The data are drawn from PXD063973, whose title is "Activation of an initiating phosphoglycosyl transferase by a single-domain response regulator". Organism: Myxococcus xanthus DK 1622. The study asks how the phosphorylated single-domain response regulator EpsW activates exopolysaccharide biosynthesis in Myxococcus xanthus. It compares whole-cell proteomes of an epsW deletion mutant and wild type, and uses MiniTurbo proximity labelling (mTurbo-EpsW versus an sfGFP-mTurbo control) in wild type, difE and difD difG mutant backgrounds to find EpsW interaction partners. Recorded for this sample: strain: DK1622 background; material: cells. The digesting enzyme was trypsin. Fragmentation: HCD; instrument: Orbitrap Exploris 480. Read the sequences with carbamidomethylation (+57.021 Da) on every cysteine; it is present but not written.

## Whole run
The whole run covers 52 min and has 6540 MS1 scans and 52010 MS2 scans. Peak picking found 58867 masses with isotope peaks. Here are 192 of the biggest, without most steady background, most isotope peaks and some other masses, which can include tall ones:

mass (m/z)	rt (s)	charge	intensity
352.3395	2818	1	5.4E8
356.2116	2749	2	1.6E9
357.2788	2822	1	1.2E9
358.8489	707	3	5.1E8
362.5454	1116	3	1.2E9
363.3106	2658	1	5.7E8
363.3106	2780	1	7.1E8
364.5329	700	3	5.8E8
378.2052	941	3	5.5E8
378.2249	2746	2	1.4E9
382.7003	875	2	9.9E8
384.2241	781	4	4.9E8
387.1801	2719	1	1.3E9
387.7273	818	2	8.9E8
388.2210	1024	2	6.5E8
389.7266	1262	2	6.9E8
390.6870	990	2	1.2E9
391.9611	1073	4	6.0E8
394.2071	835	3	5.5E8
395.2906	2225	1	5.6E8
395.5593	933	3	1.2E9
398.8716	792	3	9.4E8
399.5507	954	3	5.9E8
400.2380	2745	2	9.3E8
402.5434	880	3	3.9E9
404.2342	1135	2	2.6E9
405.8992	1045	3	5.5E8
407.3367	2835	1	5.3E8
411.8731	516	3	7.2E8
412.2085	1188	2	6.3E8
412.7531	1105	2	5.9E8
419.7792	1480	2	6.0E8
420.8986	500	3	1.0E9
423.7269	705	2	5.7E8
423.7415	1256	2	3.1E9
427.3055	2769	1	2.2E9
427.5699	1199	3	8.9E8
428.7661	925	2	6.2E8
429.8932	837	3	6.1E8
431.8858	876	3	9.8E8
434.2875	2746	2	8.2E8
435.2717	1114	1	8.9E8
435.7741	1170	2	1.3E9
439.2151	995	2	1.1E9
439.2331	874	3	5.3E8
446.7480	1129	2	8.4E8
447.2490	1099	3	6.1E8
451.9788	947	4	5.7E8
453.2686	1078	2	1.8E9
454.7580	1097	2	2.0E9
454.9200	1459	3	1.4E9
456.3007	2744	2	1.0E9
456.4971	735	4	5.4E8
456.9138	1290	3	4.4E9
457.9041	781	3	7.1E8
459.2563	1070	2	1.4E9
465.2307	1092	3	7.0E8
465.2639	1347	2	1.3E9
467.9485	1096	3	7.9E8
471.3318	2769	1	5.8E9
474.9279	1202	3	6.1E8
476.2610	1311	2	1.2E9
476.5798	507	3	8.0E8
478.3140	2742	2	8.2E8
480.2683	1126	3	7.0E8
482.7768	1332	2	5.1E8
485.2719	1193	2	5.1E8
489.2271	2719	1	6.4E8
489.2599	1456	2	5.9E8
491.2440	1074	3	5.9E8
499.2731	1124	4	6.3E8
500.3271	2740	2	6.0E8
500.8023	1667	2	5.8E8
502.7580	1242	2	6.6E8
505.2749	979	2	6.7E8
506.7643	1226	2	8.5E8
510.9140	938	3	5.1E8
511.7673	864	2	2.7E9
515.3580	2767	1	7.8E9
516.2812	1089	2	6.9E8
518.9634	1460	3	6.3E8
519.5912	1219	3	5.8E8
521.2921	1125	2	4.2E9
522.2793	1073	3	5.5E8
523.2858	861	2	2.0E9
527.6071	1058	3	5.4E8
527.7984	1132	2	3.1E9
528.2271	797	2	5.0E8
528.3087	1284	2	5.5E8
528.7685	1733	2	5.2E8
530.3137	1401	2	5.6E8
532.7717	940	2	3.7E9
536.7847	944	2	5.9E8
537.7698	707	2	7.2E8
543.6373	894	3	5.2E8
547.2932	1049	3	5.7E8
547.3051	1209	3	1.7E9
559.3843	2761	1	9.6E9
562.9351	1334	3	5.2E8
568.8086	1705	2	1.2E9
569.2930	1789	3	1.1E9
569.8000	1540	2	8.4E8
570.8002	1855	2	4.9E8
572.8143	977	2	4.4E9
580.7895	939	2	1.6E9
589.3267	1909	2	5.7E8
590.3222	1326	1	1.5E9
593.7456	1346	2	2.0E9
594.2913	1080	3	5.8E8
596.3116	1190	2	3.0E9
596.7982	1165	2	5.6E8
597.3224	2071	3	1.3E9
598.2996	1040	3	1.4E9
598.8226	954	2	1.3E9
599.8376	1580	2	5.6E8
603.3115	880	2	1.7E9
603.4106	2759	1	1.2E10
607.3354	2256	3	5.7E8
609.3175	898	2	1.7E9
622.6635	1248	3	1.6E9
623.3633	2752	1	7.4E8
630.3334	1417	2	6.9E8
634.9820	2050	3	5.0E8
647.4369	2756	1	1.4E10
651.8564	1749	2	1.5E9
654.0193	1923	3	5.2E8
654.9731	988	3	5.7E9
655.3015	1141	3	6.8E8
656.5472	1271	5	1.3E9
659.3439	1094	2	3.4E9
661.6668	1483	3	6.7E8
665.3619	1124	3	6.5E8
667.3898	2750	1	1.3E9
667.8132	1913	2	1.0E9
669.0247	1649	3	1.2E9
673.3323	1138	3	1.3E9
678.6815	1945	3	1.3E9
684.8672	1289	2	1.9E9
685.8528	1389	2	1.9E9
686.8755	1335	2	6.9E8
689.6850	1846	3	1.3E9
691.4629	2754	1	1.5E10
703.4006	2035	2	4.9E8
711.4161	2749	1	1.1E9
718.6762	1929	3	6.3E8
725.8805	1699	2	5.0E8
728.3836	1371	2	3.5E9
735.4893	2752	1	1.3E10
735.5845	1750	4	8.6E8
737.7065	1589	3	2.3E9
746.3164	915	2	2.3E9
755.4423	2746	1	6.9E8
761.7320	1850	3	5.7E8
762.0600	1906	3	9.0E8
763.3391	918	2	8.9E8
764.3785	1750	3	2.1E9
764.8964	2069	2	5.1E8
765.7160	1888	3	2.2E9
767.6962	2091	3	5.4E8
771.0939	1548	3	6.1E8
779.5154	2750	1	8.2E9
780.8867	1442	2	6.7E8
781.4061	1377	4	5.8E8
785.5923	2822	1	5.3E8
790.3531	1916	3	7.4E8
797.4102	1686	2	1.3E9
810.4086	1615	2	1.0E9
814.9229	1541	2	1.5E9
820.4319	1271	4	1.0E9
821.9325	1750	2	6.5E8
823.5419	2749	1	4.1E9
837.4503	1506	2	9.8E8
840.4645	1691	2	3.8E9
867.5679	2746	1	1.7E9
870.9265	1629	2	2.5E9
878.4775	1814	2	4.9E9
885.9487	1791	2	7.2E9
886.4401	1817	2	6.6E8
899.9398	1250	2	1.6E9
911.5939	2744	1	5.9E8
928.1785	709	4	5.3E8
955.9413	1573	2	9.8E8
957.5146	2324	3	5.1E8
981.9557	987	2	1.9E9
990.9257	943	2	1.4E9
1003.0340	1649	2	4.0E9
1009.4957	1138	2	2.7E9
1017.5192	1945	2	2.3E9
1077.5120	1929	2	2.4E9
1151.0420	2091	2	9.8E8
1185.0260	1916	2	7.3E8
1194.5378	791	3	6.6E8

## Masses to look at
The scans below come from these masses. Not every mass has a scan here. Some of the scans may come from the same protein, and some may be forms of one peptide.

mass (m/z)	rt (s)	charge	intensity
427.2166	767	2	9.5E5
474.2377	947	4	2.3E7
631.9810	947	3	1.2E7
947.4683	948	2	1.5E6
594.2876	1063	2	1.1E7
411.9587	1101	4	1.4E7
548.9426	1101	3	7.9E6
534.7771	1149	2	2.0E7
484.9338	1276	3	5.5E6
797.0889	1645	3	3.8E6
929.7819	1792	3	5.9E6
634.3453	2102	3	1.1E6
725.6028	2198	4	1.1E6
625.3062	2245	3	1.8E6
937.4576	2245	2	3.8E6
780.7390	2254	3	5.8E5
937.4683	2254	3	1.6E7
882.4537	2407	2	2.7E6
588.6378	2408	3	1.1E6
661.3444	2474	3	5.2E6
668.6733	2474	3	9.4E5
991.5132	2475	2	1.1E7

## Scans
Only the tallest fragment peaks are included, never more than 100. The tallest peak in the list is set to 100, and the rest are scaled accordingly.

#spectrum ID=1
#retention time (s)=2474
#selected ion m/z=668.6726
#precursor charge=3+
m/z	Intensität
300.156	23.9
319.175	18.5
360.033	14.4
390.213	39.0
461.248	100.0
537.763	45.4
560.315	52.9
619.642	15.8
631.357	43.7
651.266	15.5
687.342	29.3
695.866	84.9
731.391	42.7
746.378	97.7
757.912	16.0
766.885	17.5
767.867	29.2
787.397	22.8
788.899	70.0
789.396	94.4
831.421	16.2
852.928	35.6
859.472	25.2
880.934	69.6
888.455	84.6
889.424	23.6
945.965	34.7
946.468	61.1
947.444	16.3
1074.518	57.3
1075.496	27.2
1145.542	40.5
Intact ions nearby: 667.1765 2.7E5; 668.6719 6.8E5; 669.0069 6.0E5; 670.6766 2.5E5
ID: LDAQDAPLLDALDAVAASGR, carrying a sodium ion in place of a proton (+21.982 Da) at an undetermined site (probable, 90%)
Protein: Glutamate--cysteine ligase (MXAN_5806, Q1D080)
Fragment annotation:
* 461.248 = y5
* 746.378 = y8
* 789.396 = y16^2 isotope
* 695.866 = y14^2
* 888.455 = y18^2
* 788.899 = y16^2
* 946.468 = y19^2 isotope
* 1074.518 = b10
* 560.315 = y6
* 631.357 = y7
* 731.391 = y15^2
* 1145.542 = b11
* 390.213 = y4
* 852.928 = y17^2
* 945.965 = y19^2
* 687.342 = y14-NH3^2
* 859.472 = y9
* 300.156 = b3
* 319.175 = y3

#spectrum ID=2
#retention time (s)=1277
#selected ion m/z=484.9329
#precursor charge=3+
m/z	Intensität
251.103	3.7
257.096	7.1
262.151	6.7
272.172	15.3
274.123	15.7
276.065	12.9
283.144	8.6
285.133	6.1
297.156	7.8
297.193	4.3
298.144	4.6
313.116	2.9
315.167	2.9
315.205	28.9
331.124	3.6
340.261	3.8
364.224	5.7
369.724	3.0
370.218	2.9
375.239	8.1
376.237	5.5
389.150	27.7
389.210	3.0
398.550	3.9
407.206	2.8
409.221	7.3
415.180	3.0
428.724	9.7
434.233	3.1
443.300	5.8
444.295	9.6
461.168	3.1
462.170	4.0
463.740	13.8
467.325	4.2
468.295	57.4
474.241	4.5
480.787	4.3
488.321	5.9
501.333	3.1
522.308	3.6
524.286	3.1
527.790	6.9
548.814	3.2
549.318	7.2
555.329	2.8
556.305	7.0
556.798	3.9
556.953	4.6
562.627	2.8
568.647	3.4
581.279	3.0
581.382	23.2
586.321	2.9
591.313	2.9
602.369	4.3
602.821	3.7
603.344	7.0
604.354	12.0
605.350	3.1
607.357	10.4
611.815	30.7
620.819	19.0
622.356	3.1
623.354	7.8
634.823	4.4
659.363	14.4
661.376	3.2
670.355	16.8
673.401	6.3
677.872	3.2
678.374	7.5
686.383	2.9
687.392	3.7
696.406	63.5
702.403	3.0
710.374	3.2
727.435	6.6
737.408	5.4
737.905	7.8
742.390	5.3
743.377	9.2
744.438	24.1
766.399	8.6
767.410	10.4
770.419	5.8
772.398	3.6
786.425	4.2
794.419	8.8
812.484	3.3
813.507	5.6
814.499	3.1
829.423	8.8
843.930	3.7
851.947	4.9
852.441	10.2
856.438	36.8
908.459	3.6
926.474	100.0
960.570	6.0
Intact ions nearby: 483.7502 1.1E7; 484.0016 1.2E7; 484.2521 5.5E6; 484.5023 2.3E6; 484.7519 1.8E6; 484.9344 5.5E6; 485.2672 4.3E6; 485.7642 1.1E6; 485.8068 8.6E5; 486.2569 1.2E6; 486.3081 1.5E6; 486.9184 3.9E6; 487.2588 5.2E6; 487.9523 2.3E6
ID: IVEGKPSGYLSFR (secure, 99%)
Protein: Glutamate--cysteine ligase (MXAN_5806, Q1D080)
Fragment annotation:
* 926.474 = y8
* 611.815 = y11-H2O^2
* 620.819 = y11^2
* 670.355 = y12^2
* 463.740 = y8^2
* 829.423 = y7
* 297.156 = internal EGK-H2O
* 409.221 = y3
* 556.305 = y10^2
* 527.790 = y9^2
* 742.390 = y6
* 908.459 = y8-H2O
* 522.308 = y4
* 315.167 = internal EGK

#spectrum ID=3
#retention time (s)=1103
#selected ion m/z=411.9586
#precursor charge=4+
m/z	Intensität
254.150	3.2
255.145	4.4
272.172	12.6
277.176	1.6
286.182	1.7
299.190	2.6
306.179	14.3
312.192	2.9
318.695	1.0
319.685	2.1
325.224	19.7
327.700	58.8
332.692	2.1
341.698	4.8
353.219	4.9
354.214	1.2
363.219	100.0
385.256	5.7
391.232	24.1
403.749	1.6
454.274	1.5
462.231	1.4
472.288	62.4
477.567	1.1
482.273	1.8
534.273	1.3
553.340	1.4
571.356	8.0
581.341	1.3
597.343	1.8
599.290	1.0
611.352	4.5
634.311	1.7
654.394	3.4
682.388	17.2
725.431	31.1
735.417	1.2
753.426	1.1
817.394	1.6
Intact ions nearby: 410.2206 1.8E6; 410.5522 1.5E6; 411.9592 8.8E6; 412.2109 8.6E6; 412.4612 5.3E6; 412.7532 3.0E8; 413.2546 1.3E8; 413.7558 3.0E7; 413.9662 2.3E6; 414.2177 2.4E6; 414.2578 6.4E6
ID: LTYAEHLAFHDTAR (probable, 90%)
Protein: Glutamate--cysteine ligase (MXAN_5806, Q1D080)
Fragment annotation:
* 634.311 = y11^2
* 817.394 = y7
* 462.231 = y4
* 534.273 = y9^2
* 477.567 = y12^3
* 599.290 = y5

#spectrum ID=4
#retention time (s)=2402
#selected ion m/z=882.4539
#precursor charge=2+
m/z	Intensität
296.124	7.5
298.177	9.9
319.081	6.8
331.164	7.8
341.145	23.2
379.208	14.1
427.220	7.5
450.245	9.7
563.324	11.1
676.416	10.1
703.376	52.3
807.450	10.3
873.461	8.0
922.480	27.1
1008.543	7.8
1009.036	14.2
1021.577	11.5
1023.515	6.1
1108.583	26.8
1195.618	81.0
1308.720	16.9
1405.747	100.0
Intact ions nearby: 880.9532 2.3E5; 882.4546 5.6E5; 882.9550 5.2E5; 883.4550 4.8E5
ID: AASEPISSVDMLLAGFR (secure, 99%)
Protein: Glutamate--cysteine ligase (MXAN_5806, Q1D080)
Fragment annotation:
* 1405.747 = y13
* 1195.618 = y11
* 703.376 = y13^2
* 922.480 = y8
* 1108.583 = y10
* 341.145 = b4-H2O
* 379.208 = y3
* 563.324 = y5
* 807.450 = y7
* 676.416 = y6
* 298.177 = internal PIS
* 450.245 = y4
* 873.461 = precursor-H2O^2
* 427.220 = internal SEPI

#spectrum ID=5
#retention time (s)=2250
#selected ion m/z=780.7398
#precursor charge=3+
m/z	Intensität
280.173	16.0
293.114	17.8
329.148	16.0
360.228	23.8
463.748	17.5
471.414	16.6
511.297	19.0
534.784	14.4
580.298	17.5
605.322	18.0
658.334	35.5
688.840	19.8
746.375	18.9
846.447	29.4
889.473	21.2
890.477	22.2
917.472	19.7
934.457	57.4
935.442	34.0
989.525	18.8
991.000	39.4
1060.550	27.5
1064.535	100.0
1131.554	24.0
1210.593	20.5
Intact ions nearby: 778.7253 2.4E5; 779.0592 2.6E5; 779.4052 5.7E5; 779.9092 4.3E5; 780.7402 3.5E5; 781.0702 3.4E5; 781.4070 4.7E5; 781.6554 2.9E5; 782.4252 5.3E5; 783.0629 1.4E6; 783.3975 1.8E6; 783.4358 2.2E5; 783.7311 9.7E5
ID: LVFLGYRPFGTTAQMPWMPK (probable, 90%)
Protein: Glutamate--cysteine ligase (MXAN_5806, Q1D080)
Fragment annotation:
* 1064.535 = y18^2
* 934.457 = y16^2
* 991.000 = y17^2
* 658.334 = y5
* 360.228 = b3
* 890.477 = b16^2
* 688.840 = y12-H2O^2

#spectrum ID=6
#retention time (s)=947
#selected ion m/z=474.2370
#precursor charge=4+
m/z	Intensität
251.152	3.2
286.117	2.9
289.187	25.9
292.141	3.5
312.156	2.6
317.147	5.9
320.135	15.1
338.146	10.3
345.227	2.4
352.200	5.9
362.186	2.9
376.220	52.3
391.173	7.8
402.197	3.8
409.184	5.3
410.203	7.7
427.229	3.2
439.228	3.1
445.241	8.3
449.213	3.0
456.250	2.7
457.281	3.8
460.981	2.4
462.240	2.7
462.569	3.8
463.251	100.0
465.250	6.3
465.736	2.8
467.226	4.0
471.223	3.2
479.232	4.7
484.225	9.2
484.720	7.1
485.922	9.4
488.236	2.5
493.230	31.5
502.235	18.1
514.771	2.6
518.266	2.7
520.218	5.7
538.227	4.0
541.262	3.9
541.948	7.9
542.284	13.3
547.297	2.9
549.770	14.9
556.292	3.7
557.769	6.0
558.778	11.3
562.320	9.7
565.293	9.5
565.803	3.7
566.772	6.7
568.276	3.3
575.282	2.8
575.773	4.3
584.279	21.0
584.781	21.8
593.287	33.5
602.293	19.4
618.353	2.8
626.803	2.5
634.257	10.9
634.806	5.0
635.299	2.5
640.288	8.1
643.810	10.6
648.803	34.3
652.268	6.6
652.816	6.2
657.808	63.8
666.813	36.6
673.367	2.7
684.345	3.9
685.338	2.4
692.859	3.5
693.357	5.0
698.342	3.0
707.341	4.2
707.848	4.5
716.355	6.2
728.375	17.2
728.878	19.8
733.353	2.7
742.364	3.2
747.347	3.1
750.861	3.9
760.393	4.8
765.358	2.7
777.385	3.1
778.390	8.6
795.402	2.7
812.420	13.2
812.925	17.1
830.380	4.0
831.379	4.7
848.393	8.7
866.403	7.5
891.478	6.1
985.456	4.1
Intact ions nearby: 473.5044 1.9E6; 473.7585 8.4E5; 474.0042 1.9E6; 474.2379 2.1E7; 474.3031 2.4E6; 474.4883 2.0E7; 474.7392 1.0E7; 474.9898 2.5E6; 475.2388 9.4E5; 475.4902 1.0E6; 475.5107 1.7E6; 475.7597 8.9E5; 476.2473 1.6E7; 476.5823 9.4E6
ID: EAHAENLTHLSEVSSAAK (secure, 99%)
Protein: Glutamate--cysteine ligase (MXAN_5806, Q1D080)
Fragment annotation:
* 463.251 = y5
* 657.808 = b12-H2O^2
* 376.220 = y4
* 666.813 = b12^2
* 593.287 = b11-H2O^2
* 493.230 = b9-H2O^2
* 289.187 = y3
* 602.293 = b11^2
* 502.235 = b9^2
* 320.135 = b3-H2O
* 549.770 = b10-H2O^2
* 558.778 = b10^2
* 634.257 = b6-H2O
* 338.146 = b3
* 562.320 = y6
* 565.293 = y11^2
* 848.393 = b8-H2O
* 778.390 = y8
* 445.241 = y5-H2O
* 391.173 = b4-H2O
* 866.403 = b8
* 652.268 = b6
* 716.355 = b13^2
* 891.478 = y9
* 317.147 = internal SSAA
* 352.200 = internal LTH
* 520.218 = b5-H2O
* 409.184 = b4
* 760.393 = y8-H2O
* 707.848 = b13-H2O^2 isotope
* 707.341 = b13-H2O^2
* 985.456 = b9-H2O
* 830.380 = b16-NH3^2
* 538.227 = b5
* 467.226 = internal HLSE
* 750.861 = b14-H2O^2
* 556.292 = y11-H2O^2
* 251.152 = internal HL
* 747.347 = b7-H2O
* 439.228 = internal THLS
* 765.358 = b7
* 514.771 = y10^2

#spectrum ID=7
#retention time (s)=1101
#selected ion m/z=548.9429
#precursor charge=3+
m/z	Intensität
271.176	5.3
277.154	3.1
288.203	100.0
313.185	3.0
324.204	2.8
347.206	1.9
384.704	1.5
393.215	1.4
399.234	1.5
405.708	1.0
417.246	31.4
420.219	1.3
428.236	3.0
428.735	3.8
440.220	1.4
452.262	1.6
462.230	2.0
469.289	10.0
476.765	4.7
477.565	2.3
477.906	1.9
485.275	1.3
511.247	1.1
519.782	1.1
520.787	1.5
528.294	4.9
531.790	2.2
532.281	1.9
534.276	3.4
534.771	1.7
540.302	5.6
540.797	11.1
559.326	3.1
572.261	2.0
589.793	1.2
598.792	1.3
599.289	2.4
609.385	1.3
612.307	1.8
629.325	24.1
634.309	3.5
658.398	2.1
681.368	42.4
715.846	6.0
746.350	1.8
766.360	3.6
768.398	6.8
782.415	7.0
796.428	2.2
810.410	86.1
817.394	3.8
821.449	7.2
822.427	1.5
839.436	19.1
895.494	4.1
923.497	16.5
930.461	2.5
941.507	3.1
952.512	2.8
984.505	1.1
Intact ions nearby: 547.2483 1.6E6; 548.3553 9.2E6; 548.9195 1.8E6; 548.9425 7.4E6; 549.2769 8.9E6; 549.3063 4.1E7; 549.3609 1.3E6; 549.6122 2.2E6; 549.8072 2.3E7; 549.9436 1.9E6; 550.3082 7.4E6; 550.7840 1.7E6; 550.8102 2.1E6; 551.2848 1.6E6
The same neutral mass as scan 3, in a different charge state and at about the same time. Shared peaks include scan 3's y4, y5, y7, y9^2, y11^2 and y12^3.
ID: LTYAEHLAFHDTAR (secure, 99%)
Protein: Glutamate--cysteine ligase (MXAN_5806, Q1D080)
Fragment annotation:
* 810.410 = b7-H2O
* 715.846 = y12^2
* 817.394 = y7
* 766.360 = y13^2
* 634.309 = y11^2
* 534.276 = y9^2
* 930.461 = y8
* 599.289 = y5
* 477.565 = y12^3
* 462.230 = y4
* 347.206 = y3
* 746.350 = y6
* 598.792 = y10^2
* 589.793 = y10-H2O^2
* 511.247 = y13^3
* 405.708 = b7-H2O^2

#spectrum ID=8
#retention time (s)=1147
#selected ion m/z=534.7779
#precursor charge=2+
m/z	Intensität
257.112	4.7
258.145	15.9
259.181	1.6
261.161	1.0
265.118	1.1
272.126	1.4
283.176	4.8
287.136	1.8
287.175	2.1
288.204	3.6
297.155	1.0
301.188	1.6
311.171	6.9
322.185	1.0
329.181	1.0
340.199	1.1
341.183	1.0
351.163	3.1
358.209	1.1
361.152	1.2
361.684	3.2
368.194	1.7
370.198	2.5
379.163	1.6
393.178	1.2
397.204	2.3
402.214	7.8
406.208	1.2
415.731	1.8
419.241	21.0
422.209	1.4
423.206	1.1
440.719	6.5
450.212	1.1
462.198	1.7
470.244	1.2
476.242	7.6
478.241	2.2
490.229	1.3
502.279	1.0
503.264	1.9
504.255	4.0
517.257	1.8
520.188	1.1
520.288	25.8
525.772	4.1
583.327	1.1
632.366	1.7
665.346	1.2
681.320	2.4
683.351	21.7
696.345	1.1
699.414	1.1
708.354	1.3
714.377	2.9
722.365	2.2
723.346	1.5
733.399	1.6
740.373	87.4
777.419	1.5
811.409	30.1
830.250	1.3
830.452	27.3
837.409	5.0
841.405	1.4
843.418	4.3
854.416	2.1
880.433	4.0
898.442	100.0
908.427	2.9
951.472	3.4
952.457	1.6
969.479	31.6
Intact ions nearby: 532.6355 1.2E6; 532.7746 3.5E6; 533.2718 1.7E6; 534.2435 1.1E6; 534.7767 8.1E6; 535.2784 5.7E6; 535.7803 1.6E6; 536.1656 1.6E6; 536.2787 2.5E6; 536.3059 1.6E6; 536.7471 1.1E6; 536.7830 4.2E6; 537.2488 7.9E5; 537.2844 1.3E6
ID: VASAGYTPFR (secure, 99%)
Protein: Glutamate--cysteine ligase (MXAN_5806, Q1D080)
Fragment annotation:
* 898.442 = y8
* 740.373 = y6
* 969.479 = y9
* 811.409 = y7
* 520.288 = y4
* 683.351 = y5
* 419.241 = y3
* 258.145 = b3
* 402.214 = y3-NH3
* 476.242 = y9-H2O^2
* 311.171 = b4-H2O
* 440.719 = y8-H2O^2
* 525.772 = precursor-H2O^2
* 880.433 = y8-H2O
* 951.472 = y9-H2O
* 361.684 = y6-H2O^2
* 397.204 = y7-H2O^2
* 722.365 = y6-H2O
* 503.264 = y4-NH3
* 287.136 = internal ASAG
* 368.194 = b5-H2O
* 301.188 = a4
* 379.163 = internal SAGY
* 952.457 = y9-NH3
* 723.346 = y6-NH3
* 665.346 = y5-H2O
* 406.208 = y7^2
* 393.178 = internal AGYT
* 265.118 = internal YT
* 329.181 = b4
* 502.279 = y4-H2O
* 322.185 = y2

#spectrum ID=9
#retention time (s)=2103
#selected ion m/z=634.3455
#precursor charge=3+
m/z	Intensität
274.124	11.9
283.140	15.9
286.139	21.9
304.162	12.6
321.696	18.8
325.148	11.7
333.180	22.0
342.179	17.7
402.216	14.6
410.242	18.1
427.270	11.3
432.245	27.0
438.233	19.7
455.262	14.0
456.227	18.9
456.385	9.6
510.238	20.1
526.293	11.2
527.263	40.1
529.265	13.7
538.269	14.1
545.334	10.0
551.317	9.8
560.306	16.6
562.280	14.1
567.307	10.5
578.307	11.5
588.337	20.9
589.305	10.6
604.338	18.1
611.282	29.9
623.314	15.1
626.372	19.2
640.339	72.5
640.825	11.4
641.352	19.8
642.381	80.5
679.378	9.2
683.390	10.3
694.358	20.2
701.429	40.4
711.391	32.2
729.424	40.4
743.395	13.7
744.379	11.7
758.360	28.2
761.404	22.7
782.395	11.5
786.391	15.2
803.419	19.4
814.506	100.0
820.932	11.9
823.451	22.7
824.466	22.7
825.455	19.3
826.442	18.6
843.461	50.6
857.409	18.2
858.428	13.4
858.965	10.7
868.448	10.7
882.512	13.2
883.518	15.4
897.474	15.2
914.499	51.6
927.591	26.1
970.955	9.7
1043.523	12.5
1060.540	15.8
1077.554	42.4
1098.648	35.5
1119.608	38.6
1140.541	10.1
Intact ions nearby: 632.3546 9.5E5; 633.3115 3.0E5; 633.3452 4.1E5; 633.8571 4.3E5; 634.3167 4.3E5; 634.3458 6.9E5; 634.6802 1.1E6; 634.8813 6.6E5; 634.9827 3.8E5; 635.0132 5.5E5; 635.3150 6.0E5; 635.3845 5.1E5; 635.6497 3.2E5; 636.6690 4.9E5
ID: LAPLMNALYANSPIVEGK (secure, 99%)
Protein: Glutamate--cysteine ligase (MXAN_5806, Q1D080)
Fragment annotation:
* 642.381 = y6
* 640.339 = b6
* 914.499 = y9
* 843.461 = y8
* 1077.554 = y10
* 729.424 = y7
* 711.391 = b7
* 432.245 = y4
* 824.466 = b8
* 333.180 = y3
* 286.139 = internal VEG
* 694.358 = b7-NH3
* 825.455 = y8-H2O
* 456.227 = internal PLMN
* 321.696 = y6^2
* 826.442 = y8-NH3
* 1060.540 = y10-NH3
* 897.474 = y9-NH3
* 623.314 = b6-NH3
* 858.965 = y16^2
* 683.390 = a7
* 545.334 = y5

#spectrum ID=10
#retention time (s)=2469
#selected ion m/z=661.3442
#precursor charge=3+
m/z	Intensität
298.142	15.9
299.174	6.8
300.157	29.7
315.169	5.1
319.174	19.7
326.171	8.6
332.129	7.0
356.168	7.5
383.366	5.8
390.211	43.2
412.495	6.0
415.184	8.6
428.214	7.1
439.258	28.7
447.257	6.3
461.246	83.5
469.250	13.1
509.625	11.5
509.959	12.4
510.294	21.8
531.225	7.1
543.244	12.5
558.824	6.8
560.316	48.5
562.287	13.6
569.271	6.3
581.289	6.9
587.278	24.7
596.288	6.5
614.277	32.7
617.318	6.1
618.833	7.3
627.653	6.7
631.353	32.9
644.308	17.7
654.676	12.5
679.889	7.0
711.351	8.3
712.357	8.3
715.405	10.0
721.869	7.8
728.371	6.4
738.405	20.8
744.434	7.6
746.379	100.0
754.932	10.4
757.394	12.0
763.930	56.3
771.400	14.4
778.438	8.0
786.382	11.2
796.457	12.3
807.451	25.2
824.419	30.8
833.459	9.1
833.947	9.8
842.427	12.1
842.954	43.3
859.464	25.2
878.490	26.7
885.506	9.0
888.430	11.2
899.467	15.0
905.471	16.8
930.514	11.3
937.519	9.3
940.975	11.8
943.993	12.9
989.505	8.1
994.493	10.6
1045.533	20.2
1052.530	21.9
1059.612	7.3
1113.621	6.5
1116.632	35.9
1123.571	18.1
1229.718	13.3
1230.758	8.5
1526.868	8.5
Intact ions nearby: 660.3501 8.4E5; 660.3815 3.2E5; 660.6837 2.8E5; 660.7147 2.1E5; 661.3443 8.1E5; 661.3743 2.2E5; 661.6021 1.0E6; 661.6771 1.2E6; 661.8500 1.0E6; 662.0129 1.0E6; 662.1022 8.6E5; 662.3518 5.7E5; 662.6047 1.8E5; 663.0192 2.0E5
Compared with scan 1, the neutral mass is about 21.99 Da lighter. Recurring here: that scan's b3, y3, y4, y5, y6, y7, y8 and y9. Moved by the same mass: scan 1's b10 to 1052.530, b11 to 1123.571.
ID: LDAQDAPLLDALDAVAASGR (secure, 99%)
Protein: Glutamate--cysteine ligase (MXAN_5806, Q1D080)
Fragment annotation:
* 746.379 = y8
* 461.246 = y5
* 560.316 = y6
* 390.211 = y4
* 631.353 = y7
* 614.277 = b6
* 824.419 = b8
* 300.157 = b3
* 439.258 = internal PLLD
* 859.464 = y9
* 1052.530 = b10
* 510.294 = internal PLLDA
* 1045.533 = y11
* 319.174 = y3
* 1123.571 = b11
* 543.244 = b5
* 842.427 = y9-NH3
* 930.514 = y10
* 415.184 = internal DALD
* 428.214 = b4
* 728.371 = y8-H2O
Probably co-isolated: AMEAAGILMAASPAELGTTLQEALKR (4+, m/z 661.60): b3 332.129, b6 531.225, b7 644.308, y6 744.434, b8 757.394, b9 888.430, y11 1229.718, y14 1526.868

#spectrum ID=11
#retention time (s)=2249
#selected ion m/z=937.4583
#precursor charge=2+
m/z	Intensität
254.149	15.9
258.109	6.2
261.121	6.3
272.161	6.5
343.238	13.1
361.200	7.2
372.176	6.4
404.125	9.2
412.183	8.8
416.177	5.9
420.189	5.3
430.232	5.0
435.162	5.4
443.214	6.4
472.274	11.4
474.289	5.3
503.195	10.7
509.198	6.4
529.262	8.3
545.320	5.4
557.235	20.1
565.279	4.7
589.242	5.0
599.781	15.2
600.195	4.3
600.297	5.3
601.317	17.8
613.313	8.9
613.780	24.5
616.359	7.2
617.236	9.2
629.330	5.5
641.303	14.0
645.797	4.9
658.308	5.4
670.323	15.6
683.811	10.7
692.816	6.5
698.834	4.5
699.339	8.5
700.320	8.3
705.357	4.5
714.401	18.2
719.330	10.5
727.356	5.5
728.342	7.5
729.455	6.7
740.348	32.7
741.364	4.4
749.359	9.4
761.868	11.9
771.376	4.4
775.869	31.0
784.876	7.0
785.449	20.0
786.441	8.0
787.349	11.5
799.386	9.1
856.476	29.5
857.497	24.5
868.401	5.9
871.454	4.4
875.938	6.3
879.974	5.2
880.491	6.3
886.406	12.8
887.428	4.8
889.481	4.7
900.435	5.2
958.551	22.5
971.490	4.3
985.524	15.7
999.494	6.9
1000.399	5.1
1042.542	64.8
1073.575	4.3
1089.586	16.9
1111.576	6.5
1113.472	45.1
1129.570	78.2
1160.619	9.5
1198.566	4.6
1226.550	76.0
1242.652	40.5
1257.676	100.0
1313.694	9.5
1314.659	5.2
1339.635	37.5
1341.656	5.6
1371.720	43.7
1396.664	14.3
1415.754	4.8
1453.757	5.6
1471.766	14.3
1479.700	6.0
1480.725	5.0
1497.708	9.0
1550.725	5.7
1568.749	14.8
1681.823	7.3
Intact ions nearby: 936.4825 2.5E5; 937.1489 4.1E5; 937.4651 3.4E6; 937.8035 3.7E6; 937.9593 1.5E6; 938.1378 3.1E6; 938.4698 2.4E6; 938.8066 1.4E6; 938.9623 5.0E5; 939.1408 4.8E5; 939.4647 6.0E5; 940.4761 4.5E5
ID: GADCVNPAMTGALAALWR (secure, 99%)
Protein: Glutamate--cysteine ligase (MXAN_5806, Q1D080)
Fragment annotation:
* 1257.676 = y12
* 1371.720 = y13
* 857.497 = y8
* 958.551 = y9
* 1089.586 = y10
* 503.195 = b5
* 1160.619 = y11
* 617.236 = b6
* 404.125 = b4
* 361.200 = y2
* 616.359 = y5
* 729.455 = y6
* 1453.757 = y14-NH3
* 545.320 = y4
* 474.289 = y3
* 900.435 = y17-NH3^2
* 1000.399 = b10-NH3
* 589.242 = a6
Probably co-isolated: LFENHPEMDIIGTALSGEAALEEVPK (3+, m/z 937.47): y5 601.317, b5 641.303, y6 714.401, y8 856.476, y9 985.524, y10 1042.542, b9 1113.472, y11 1129.570, b10 1226.550, y12 1242.652, y13 1313.694, b11 1339.635, b12 1396.664, y15 1471.766, b13 1497.708, b14 1568.749, b15 1681.823

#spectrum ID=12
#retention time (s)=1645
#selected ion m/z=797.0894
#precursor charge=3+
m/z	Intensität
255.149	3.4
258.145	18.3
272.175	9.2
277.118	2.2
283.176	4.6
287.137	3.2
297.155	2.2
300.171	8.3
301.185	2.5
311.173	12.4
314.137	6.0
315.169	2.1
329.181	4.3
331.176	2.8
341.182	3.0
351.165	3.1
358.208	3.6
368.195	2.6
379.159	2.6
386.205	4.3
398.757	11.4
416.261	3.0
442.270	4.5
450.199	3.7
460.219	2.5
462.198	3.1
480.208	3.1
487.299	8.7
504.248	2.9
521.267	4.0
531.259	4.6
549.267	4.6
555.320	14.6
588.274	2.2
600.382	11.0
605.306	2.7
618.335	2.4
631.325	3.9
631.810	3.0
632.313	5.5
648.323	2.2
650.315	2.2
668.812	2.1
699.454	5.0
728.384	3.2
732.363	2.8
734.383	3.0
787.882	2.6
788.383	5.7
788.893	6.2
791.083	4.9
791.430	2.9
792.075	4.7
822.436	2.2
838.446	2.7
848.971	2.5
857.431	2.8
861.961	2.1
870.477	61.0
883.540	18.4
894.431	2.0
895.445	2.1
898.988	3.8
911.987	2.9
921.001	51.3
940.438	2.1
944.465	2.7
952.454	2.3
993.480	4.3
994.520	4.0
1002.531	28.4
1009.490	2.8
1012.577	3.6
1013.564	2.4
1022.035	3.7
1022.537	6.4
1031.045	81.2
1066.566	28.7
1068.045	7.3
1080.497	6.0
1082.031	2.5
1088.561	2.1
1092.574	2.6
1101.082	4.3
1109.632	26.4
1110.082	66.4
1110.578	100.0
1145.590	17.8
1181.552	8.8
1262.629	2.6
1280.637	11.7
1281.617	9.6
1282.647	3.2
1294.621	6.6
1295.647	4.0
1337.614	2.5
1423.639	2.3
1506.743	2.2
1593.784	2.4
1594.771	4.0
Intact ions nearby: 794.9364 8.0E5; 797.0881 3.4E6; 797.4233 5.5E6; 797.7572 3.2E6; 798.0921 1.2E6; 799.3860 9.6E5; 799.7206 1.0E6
Relative to scan 8, this peptide measures about 1320.71 Da heavier. Recurring here: scan 8's b3 and b4. Shifted by that mass, divided by the ion's charge: scan 8's y7^2 to 1066.566 (y19^2 here).
ID: VASAGYTPFRETPESPVIALQR (secure, 99%)
Protein: Glutamate--cysteine ligase (MXAN_5806, Q1D080)
Fragment annotation:
* 1110.578 = y20^2 isotope
* 1031.045 = y18^2
* 1110.082 = y20^2
* 870.477 = y15^2
* 921.001 = y16^2
* 1066.566 = y19^2
* 1002.531 = y17^2
* 1109.632 = y10
* 883.540 = y8
* 258.145 = b3
* 1145.590 = y21^2
* 555.320 = y10^2
* 311.173 = b4-H2O
* 1280.637 = b12
* 398.757 = y7^2
* 600.382 = y5
* 487.299 = y4
* 1022.537 = y18-NH3^2
* 314.137 = internal PES
* 788.383 = b15-H2O^2
* 632.313 = b7-H2O
* 699.454 = y6
* 791.083 = precursor-H2O^3
* 531.259 = b6-H2O
* 549.267 = b6
* 442.270 = y8^2
* 1101.082 = y20-H2O^2
* 386.205 = b5
* 329.181 = b4
* 1022.035 = y18-H2O^2
* 1012.577 = y9
* 358.208 = a5
* 287.137 = internal ASAG
* 631.810 = b12-H2O^2
* 416.261 = y3
* 911.987 = y16-H2O^2
* 368.195 = b5-H2O
* 379.159 = internal SAGY
* 1262.629 = b12-H2O
* 301.185 = a4
* 650.315 = b7
* 1506.743 = b14
* 861.961 = y15-NH3^2
* 895.445 = b17^2
* 894.431 = b9

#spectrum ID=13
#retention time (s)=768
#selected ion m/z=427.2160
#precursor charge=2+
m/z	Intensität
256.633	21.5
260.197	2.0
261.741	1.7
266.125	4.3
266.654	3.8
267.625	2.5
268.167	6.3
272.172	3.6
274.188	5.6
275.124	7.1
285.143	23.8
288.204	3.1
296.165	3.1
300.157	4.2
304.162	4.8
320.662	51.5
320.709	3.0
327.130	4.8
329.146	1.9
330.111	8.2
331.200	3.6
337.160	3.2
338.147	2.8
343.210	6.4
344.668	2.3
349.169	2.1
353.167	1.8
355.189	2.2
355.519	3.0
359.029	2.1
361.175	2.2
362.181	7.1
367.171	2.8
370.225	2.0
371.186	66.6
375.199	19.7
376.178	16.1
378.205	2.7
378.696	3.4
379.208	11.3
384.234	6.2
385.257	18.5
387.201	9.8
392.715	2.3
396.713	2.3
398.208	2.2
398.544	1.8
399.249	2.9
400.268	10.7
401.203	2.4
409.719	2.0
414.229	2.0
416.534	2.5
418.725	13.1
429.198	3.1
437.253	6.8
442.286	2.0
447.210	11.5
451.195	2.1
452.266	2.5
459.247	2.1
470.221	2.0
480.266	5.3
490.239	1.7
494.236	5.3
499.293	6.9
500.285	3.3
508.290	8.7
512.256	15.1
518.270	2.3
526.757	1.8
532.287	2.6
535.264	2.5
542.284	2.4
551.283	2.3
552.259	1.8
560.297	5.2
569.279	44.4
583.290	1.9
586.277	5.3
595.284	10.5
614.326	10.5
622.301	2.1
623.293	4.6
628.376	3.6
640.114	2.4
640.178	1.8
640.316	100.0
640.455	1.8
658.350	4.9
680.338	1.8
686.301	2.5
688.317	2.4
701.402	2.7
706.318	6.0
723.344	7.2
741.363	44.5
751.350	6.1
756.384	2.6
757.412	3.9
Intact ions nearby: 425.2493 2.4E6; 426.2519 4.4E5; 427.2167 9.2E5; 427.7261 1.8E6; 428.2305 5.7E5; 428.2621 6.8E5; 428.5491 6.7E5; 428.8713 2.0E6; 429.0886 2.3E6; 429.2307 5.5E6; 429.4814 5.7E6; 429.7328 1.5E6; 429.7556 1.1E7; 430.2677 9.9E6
ID: unassigned

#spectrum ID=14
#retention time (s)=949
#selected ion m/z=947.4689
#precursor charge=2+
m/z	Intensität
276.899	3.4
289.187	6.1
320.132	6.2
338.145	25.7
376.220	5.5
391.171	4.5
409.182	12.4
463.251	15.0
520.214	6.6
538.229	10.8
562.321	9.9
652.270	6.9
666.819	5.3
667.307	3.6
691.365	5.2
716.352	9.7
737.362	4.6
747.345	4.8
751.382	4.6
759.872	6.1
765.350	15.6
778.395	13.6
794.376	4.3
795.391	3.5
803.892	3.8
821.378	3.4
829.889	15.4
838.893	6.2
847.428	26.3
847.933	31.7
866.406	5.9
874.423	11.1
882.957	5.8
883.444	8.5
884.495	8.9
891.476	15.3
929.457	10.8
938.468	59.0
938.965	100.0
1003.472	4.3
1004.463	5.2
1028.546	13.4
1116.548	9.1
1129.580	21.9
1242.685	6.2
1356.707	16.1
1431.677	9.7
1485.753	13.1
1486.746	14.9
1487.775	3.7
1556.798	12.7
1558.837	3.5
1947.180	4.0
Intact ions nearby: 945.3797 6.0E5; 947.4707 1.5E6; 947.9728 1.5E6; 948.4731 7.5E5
Same neutral mass as scan 6, in a different charge state and at about the same time. Recurring here: scan 6's b12^2, b13^2, y3, y4, y5, y6, y8 and y9.
ID: EAHAENLTHLSEVSSAAK (secure, 99%)
Protein: Glutamate--cysteine ligase (MXAN_5806, Q1D080)
Fragment annotation:
* 938.965 = precursor-NH3^2
* 938.468 = precursor-H2O^2
* 847.933 = y16^2 isotope
* 847.428 = y16^2
* 338.145 = b3
* 1129.580 = y11
* 1356.707 = y13
* 765.350 = b7
* 829.889 = b16-H2O^2
* 891.476 = y9
* 463.251 = y5
* 1486.746 = y14 isotope
* 778.395 = y8
* 1028.546 = y10
* 1485.753 = y14
* 1556.798 = y15
* 409.182 = b4
* 874.423 = b17^2
* 538.229 = b5
* 562.321 = y6
* 1431.677 = b13
* 716.352 = b13^2
* 1116.548 = b10
* 652.270 = b6
* 520.214 = b5-H2O
* 838.893 = b16^2
* 320.132 = b3-H2O
* 1242.685 = y12
* 289.187 = y3
* 759.872 = b14^2
* 866.406 = b8
* 882.957 = y17^2
* 376.220 = y4
* 666.819 = b12^2
* 691.365 = y7
* 747.345 = b7-H2O
* 737.362 = a7
* 391.171 = b4-H2O
* 794.376 = b15-H2O^2
* 1003.472 = b9

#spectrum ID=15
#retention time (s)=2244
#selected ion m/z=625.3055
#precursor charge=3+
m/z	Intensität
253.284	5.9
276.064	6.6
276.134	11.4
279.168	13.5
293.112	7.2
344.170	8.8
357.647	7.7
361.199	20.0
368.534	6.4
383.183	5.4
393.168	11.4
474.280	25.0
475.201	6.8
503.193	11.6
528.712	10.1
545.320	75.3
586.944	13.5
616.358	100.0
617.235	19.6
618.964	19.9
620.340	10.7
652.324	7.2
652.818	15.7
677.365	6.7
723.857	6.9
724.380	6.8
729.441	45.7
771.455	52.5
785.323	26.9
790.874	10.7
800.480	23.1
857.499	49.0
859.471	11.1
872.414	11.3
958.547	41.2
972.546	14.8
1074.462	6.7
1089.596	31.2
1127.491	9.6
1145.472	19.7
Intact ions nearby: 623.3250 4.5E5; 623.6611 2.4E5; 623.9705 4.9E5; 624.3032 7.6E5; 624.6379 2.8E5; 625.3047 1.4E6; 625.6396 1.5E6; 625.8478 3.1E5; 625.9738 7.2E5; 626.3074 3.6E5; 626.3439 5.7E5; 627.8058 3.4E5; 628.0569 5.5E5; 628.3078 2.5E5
The same neutral mass as scan 11, in a different charge state and at about the same time. Recurring here: scan 11's y2, y3, y4, y5, y6, y8, y9 and y10.
ID: GADCVNPAMTGALAALWR (secure, 99%)
Protein: Glutamate--cysteine ligase (MXAN_5806, Q1D080)
Fragment annotation:
* 616.358 = y5
* 545.320 = y4
* 857.499 = y8
* 729.441 = y6
* 958.547 = y9
* 1089.596 = y10
* 785.323 = b8
* 474.280 = y3
* 800.480 = y7
* 361.199 = y2
* 1145.472 = b12
* 617.235 = b6
* 503.193 = b5
* 620.340 = y12-H2O^2
* 344.170 = y2-NH3
* 677.365 = y13-H2O^2
* 276.064 = internal DC

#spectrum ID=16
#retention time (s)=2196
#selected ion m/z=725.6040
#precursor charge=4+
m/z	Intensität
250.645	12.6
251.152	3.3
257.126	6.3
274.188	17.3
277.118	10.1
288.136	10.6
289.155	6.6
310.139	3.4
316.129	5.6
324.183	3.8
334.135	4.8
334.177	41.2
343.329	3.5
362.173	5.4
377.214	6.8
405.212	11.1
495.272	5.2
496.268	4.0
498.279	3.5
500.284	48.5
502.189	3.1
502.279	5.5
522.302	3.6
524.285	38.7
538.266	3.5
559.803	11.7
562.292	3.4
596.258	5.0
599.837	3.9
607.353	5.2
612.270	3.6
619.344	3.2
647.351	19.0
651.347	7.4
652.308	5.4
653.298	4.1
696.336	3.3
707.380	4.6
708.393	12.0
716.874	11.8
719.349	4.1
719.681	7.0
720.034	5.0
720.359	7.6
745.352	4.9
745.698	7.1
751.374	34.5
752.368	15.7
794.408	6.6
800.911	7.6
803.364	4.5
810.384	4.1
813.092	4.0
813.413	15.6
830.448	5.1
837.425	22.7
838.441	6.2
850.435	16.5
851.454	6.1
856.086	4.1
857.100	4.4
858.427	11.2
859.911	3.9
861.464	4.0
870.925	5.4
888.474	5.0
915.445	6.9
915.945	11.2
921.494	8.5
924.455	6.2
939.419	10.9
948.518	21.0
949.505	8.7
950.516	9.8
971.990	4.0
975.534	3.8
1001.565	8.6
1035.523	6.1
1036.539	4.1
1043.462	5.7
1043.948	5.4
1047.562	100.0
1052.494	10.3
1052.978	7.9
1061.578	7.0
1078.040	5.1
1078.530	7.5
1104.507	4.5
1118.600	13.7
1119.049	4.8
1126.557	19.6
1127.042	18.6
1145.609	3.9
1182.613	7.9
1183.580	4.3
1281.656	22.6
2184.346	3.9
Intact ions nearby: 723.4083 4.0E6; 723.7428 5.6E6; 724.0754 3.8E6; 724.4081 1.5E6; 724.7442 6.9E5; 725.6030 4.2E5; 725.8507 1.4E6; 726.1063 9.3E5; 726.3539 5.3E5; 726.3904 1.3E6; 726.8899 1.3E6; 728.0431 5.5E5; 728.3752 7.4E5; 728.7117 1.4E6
ID: EGFEGKPPDLNDWTDHLSTLFPEVR (secure, 99%)
Protein: Glutamate--cysteine ligase (MXAN_5806, Q1D080)
Fragment annotation:
* 500.284 = y4
* 751.374 = y19^3
* 948.518 = y8
* 1126.557 = y19^2
* 647.351 = y5
* 1127.042 = b20^2
* 274.188 = y2
* 250.645 = y4^2
* 915.945 = y15^2 isotope
* 858.427 = y14^2
* 939.419 = b9-H2O
* 1052.494 = b10-H2O
* 800.911 = y13^2
* 915.445 = y15^2
* 316.129 = b3-H2O
* 1078.040 = y18^2
* 745.352 = b7
* 334.135 = b3
* 856.086 = y22^3
* 971.990 = y16^2
* 599.837 = y10^2
* 324.183 = y5^2
* 522.302 = y9-H2O^2
* 310.139 = internal PPD
* 502.189 = b5-H2O
Probably co-isolated: AVYAPIWEAYLR (2+, m/z 726.39): b3 334.177, b4 405.212, y5 651.347, y6 837.425, y7 950.516, y8 1047.562, y9 1118.600

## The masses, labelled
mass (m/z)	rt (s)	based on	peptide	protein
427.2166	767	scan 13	unlabelled	-
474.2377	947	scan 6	EAHAENLTHLSEVSSAAK	Glutamate--cysteine ligase (Q1D080)
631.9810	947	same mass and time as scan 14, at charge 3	EAHAENLTHLSEVSSAAK	Glutamate--cysteine ligase (Q1D080)
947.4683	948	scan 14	EAHAENLTHLSEVSSAAK	Glutamate--cysteine ligase (Q1D080)
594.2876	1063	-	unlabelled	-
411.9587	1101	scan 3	LTYAEHLAFHDTAR	Glutamate--cysteine ligase (Q1D080)
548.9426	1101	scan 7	LTYAEHLAFHDTAR	Glutamate--cysteine ligase (Q1D080)
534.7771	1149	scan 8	VASAGYTPFR	Glutamate--cysteine ligase (Q1D080)
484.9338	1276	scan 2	IVEGKPSGYLSFR	Glutamate--cysteine ligase (Q1D080)
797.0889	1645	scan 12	VASAGYTPFRETPESPVIALQR	Glutamate--cysteine ligase (Q1D080)
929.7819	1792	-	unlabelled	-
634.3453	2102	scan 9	LAPLMNALYANSPIVEGK	Glutamate--cysteine ligase (Q1D080)
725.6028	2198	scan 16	EGFEGKPPDLNDWTDHLSTLFPEVR	Glutamate--cysteine ligase (Q1D080)
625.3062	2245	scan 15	GADCVNPAMTGALAALWR	Glutamate--cysteine ligase (Q1D080)
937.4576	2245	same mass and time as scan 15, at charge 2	GADCVNPAMTGALAALWR	Glutamate--cysteine ligase (Q1D080)
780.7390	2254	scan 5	LVFLGYRPFGTTAQMPWMPK	Glutamate--cysteine ligase (Q1D080)
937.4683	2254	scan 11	GADCVNPAMTGALAALWR	Glutamate--cysteine ligase (Q1D080)
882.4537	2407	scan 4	AASEPISSVDMLLAGFR	Glutamate--cysteine ligase (Q1D080)
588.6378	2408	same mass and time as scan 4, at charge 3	AASEPISSVDMLLAGFR	Glutamate--cysteine ligase (Q1D080)
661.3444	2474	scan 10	LDAQDAPLLDALDAVAASGR	Glutamate--cysteine ligase (Q1D080)
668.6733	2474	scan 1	LDAQDAPLLDALDAVAASGR with a sodium ion in place of a proton (+21.982 Da) (unlocalised)	Glutamate--cysteine ligase (Q1D080)
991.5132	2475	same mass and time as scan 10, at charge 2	LDAQDAPLLDALDAVAASGR	Glutamate--cysteine ligase (Q1D080)

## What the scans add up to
- Scans 1, 2, 3, 4, 5, 6, 7, 8, 9, 10, 11, 12, 14, 15 and 16: 11 peptides of Glutamate--cysteine ligase (MXAN_5806, Q1D080). These scans cover residues 8-24, 67-88, 113-130, 136-155, 204-229, 288-312, 321-338, 357-370 and 401-420 of its 445 residues.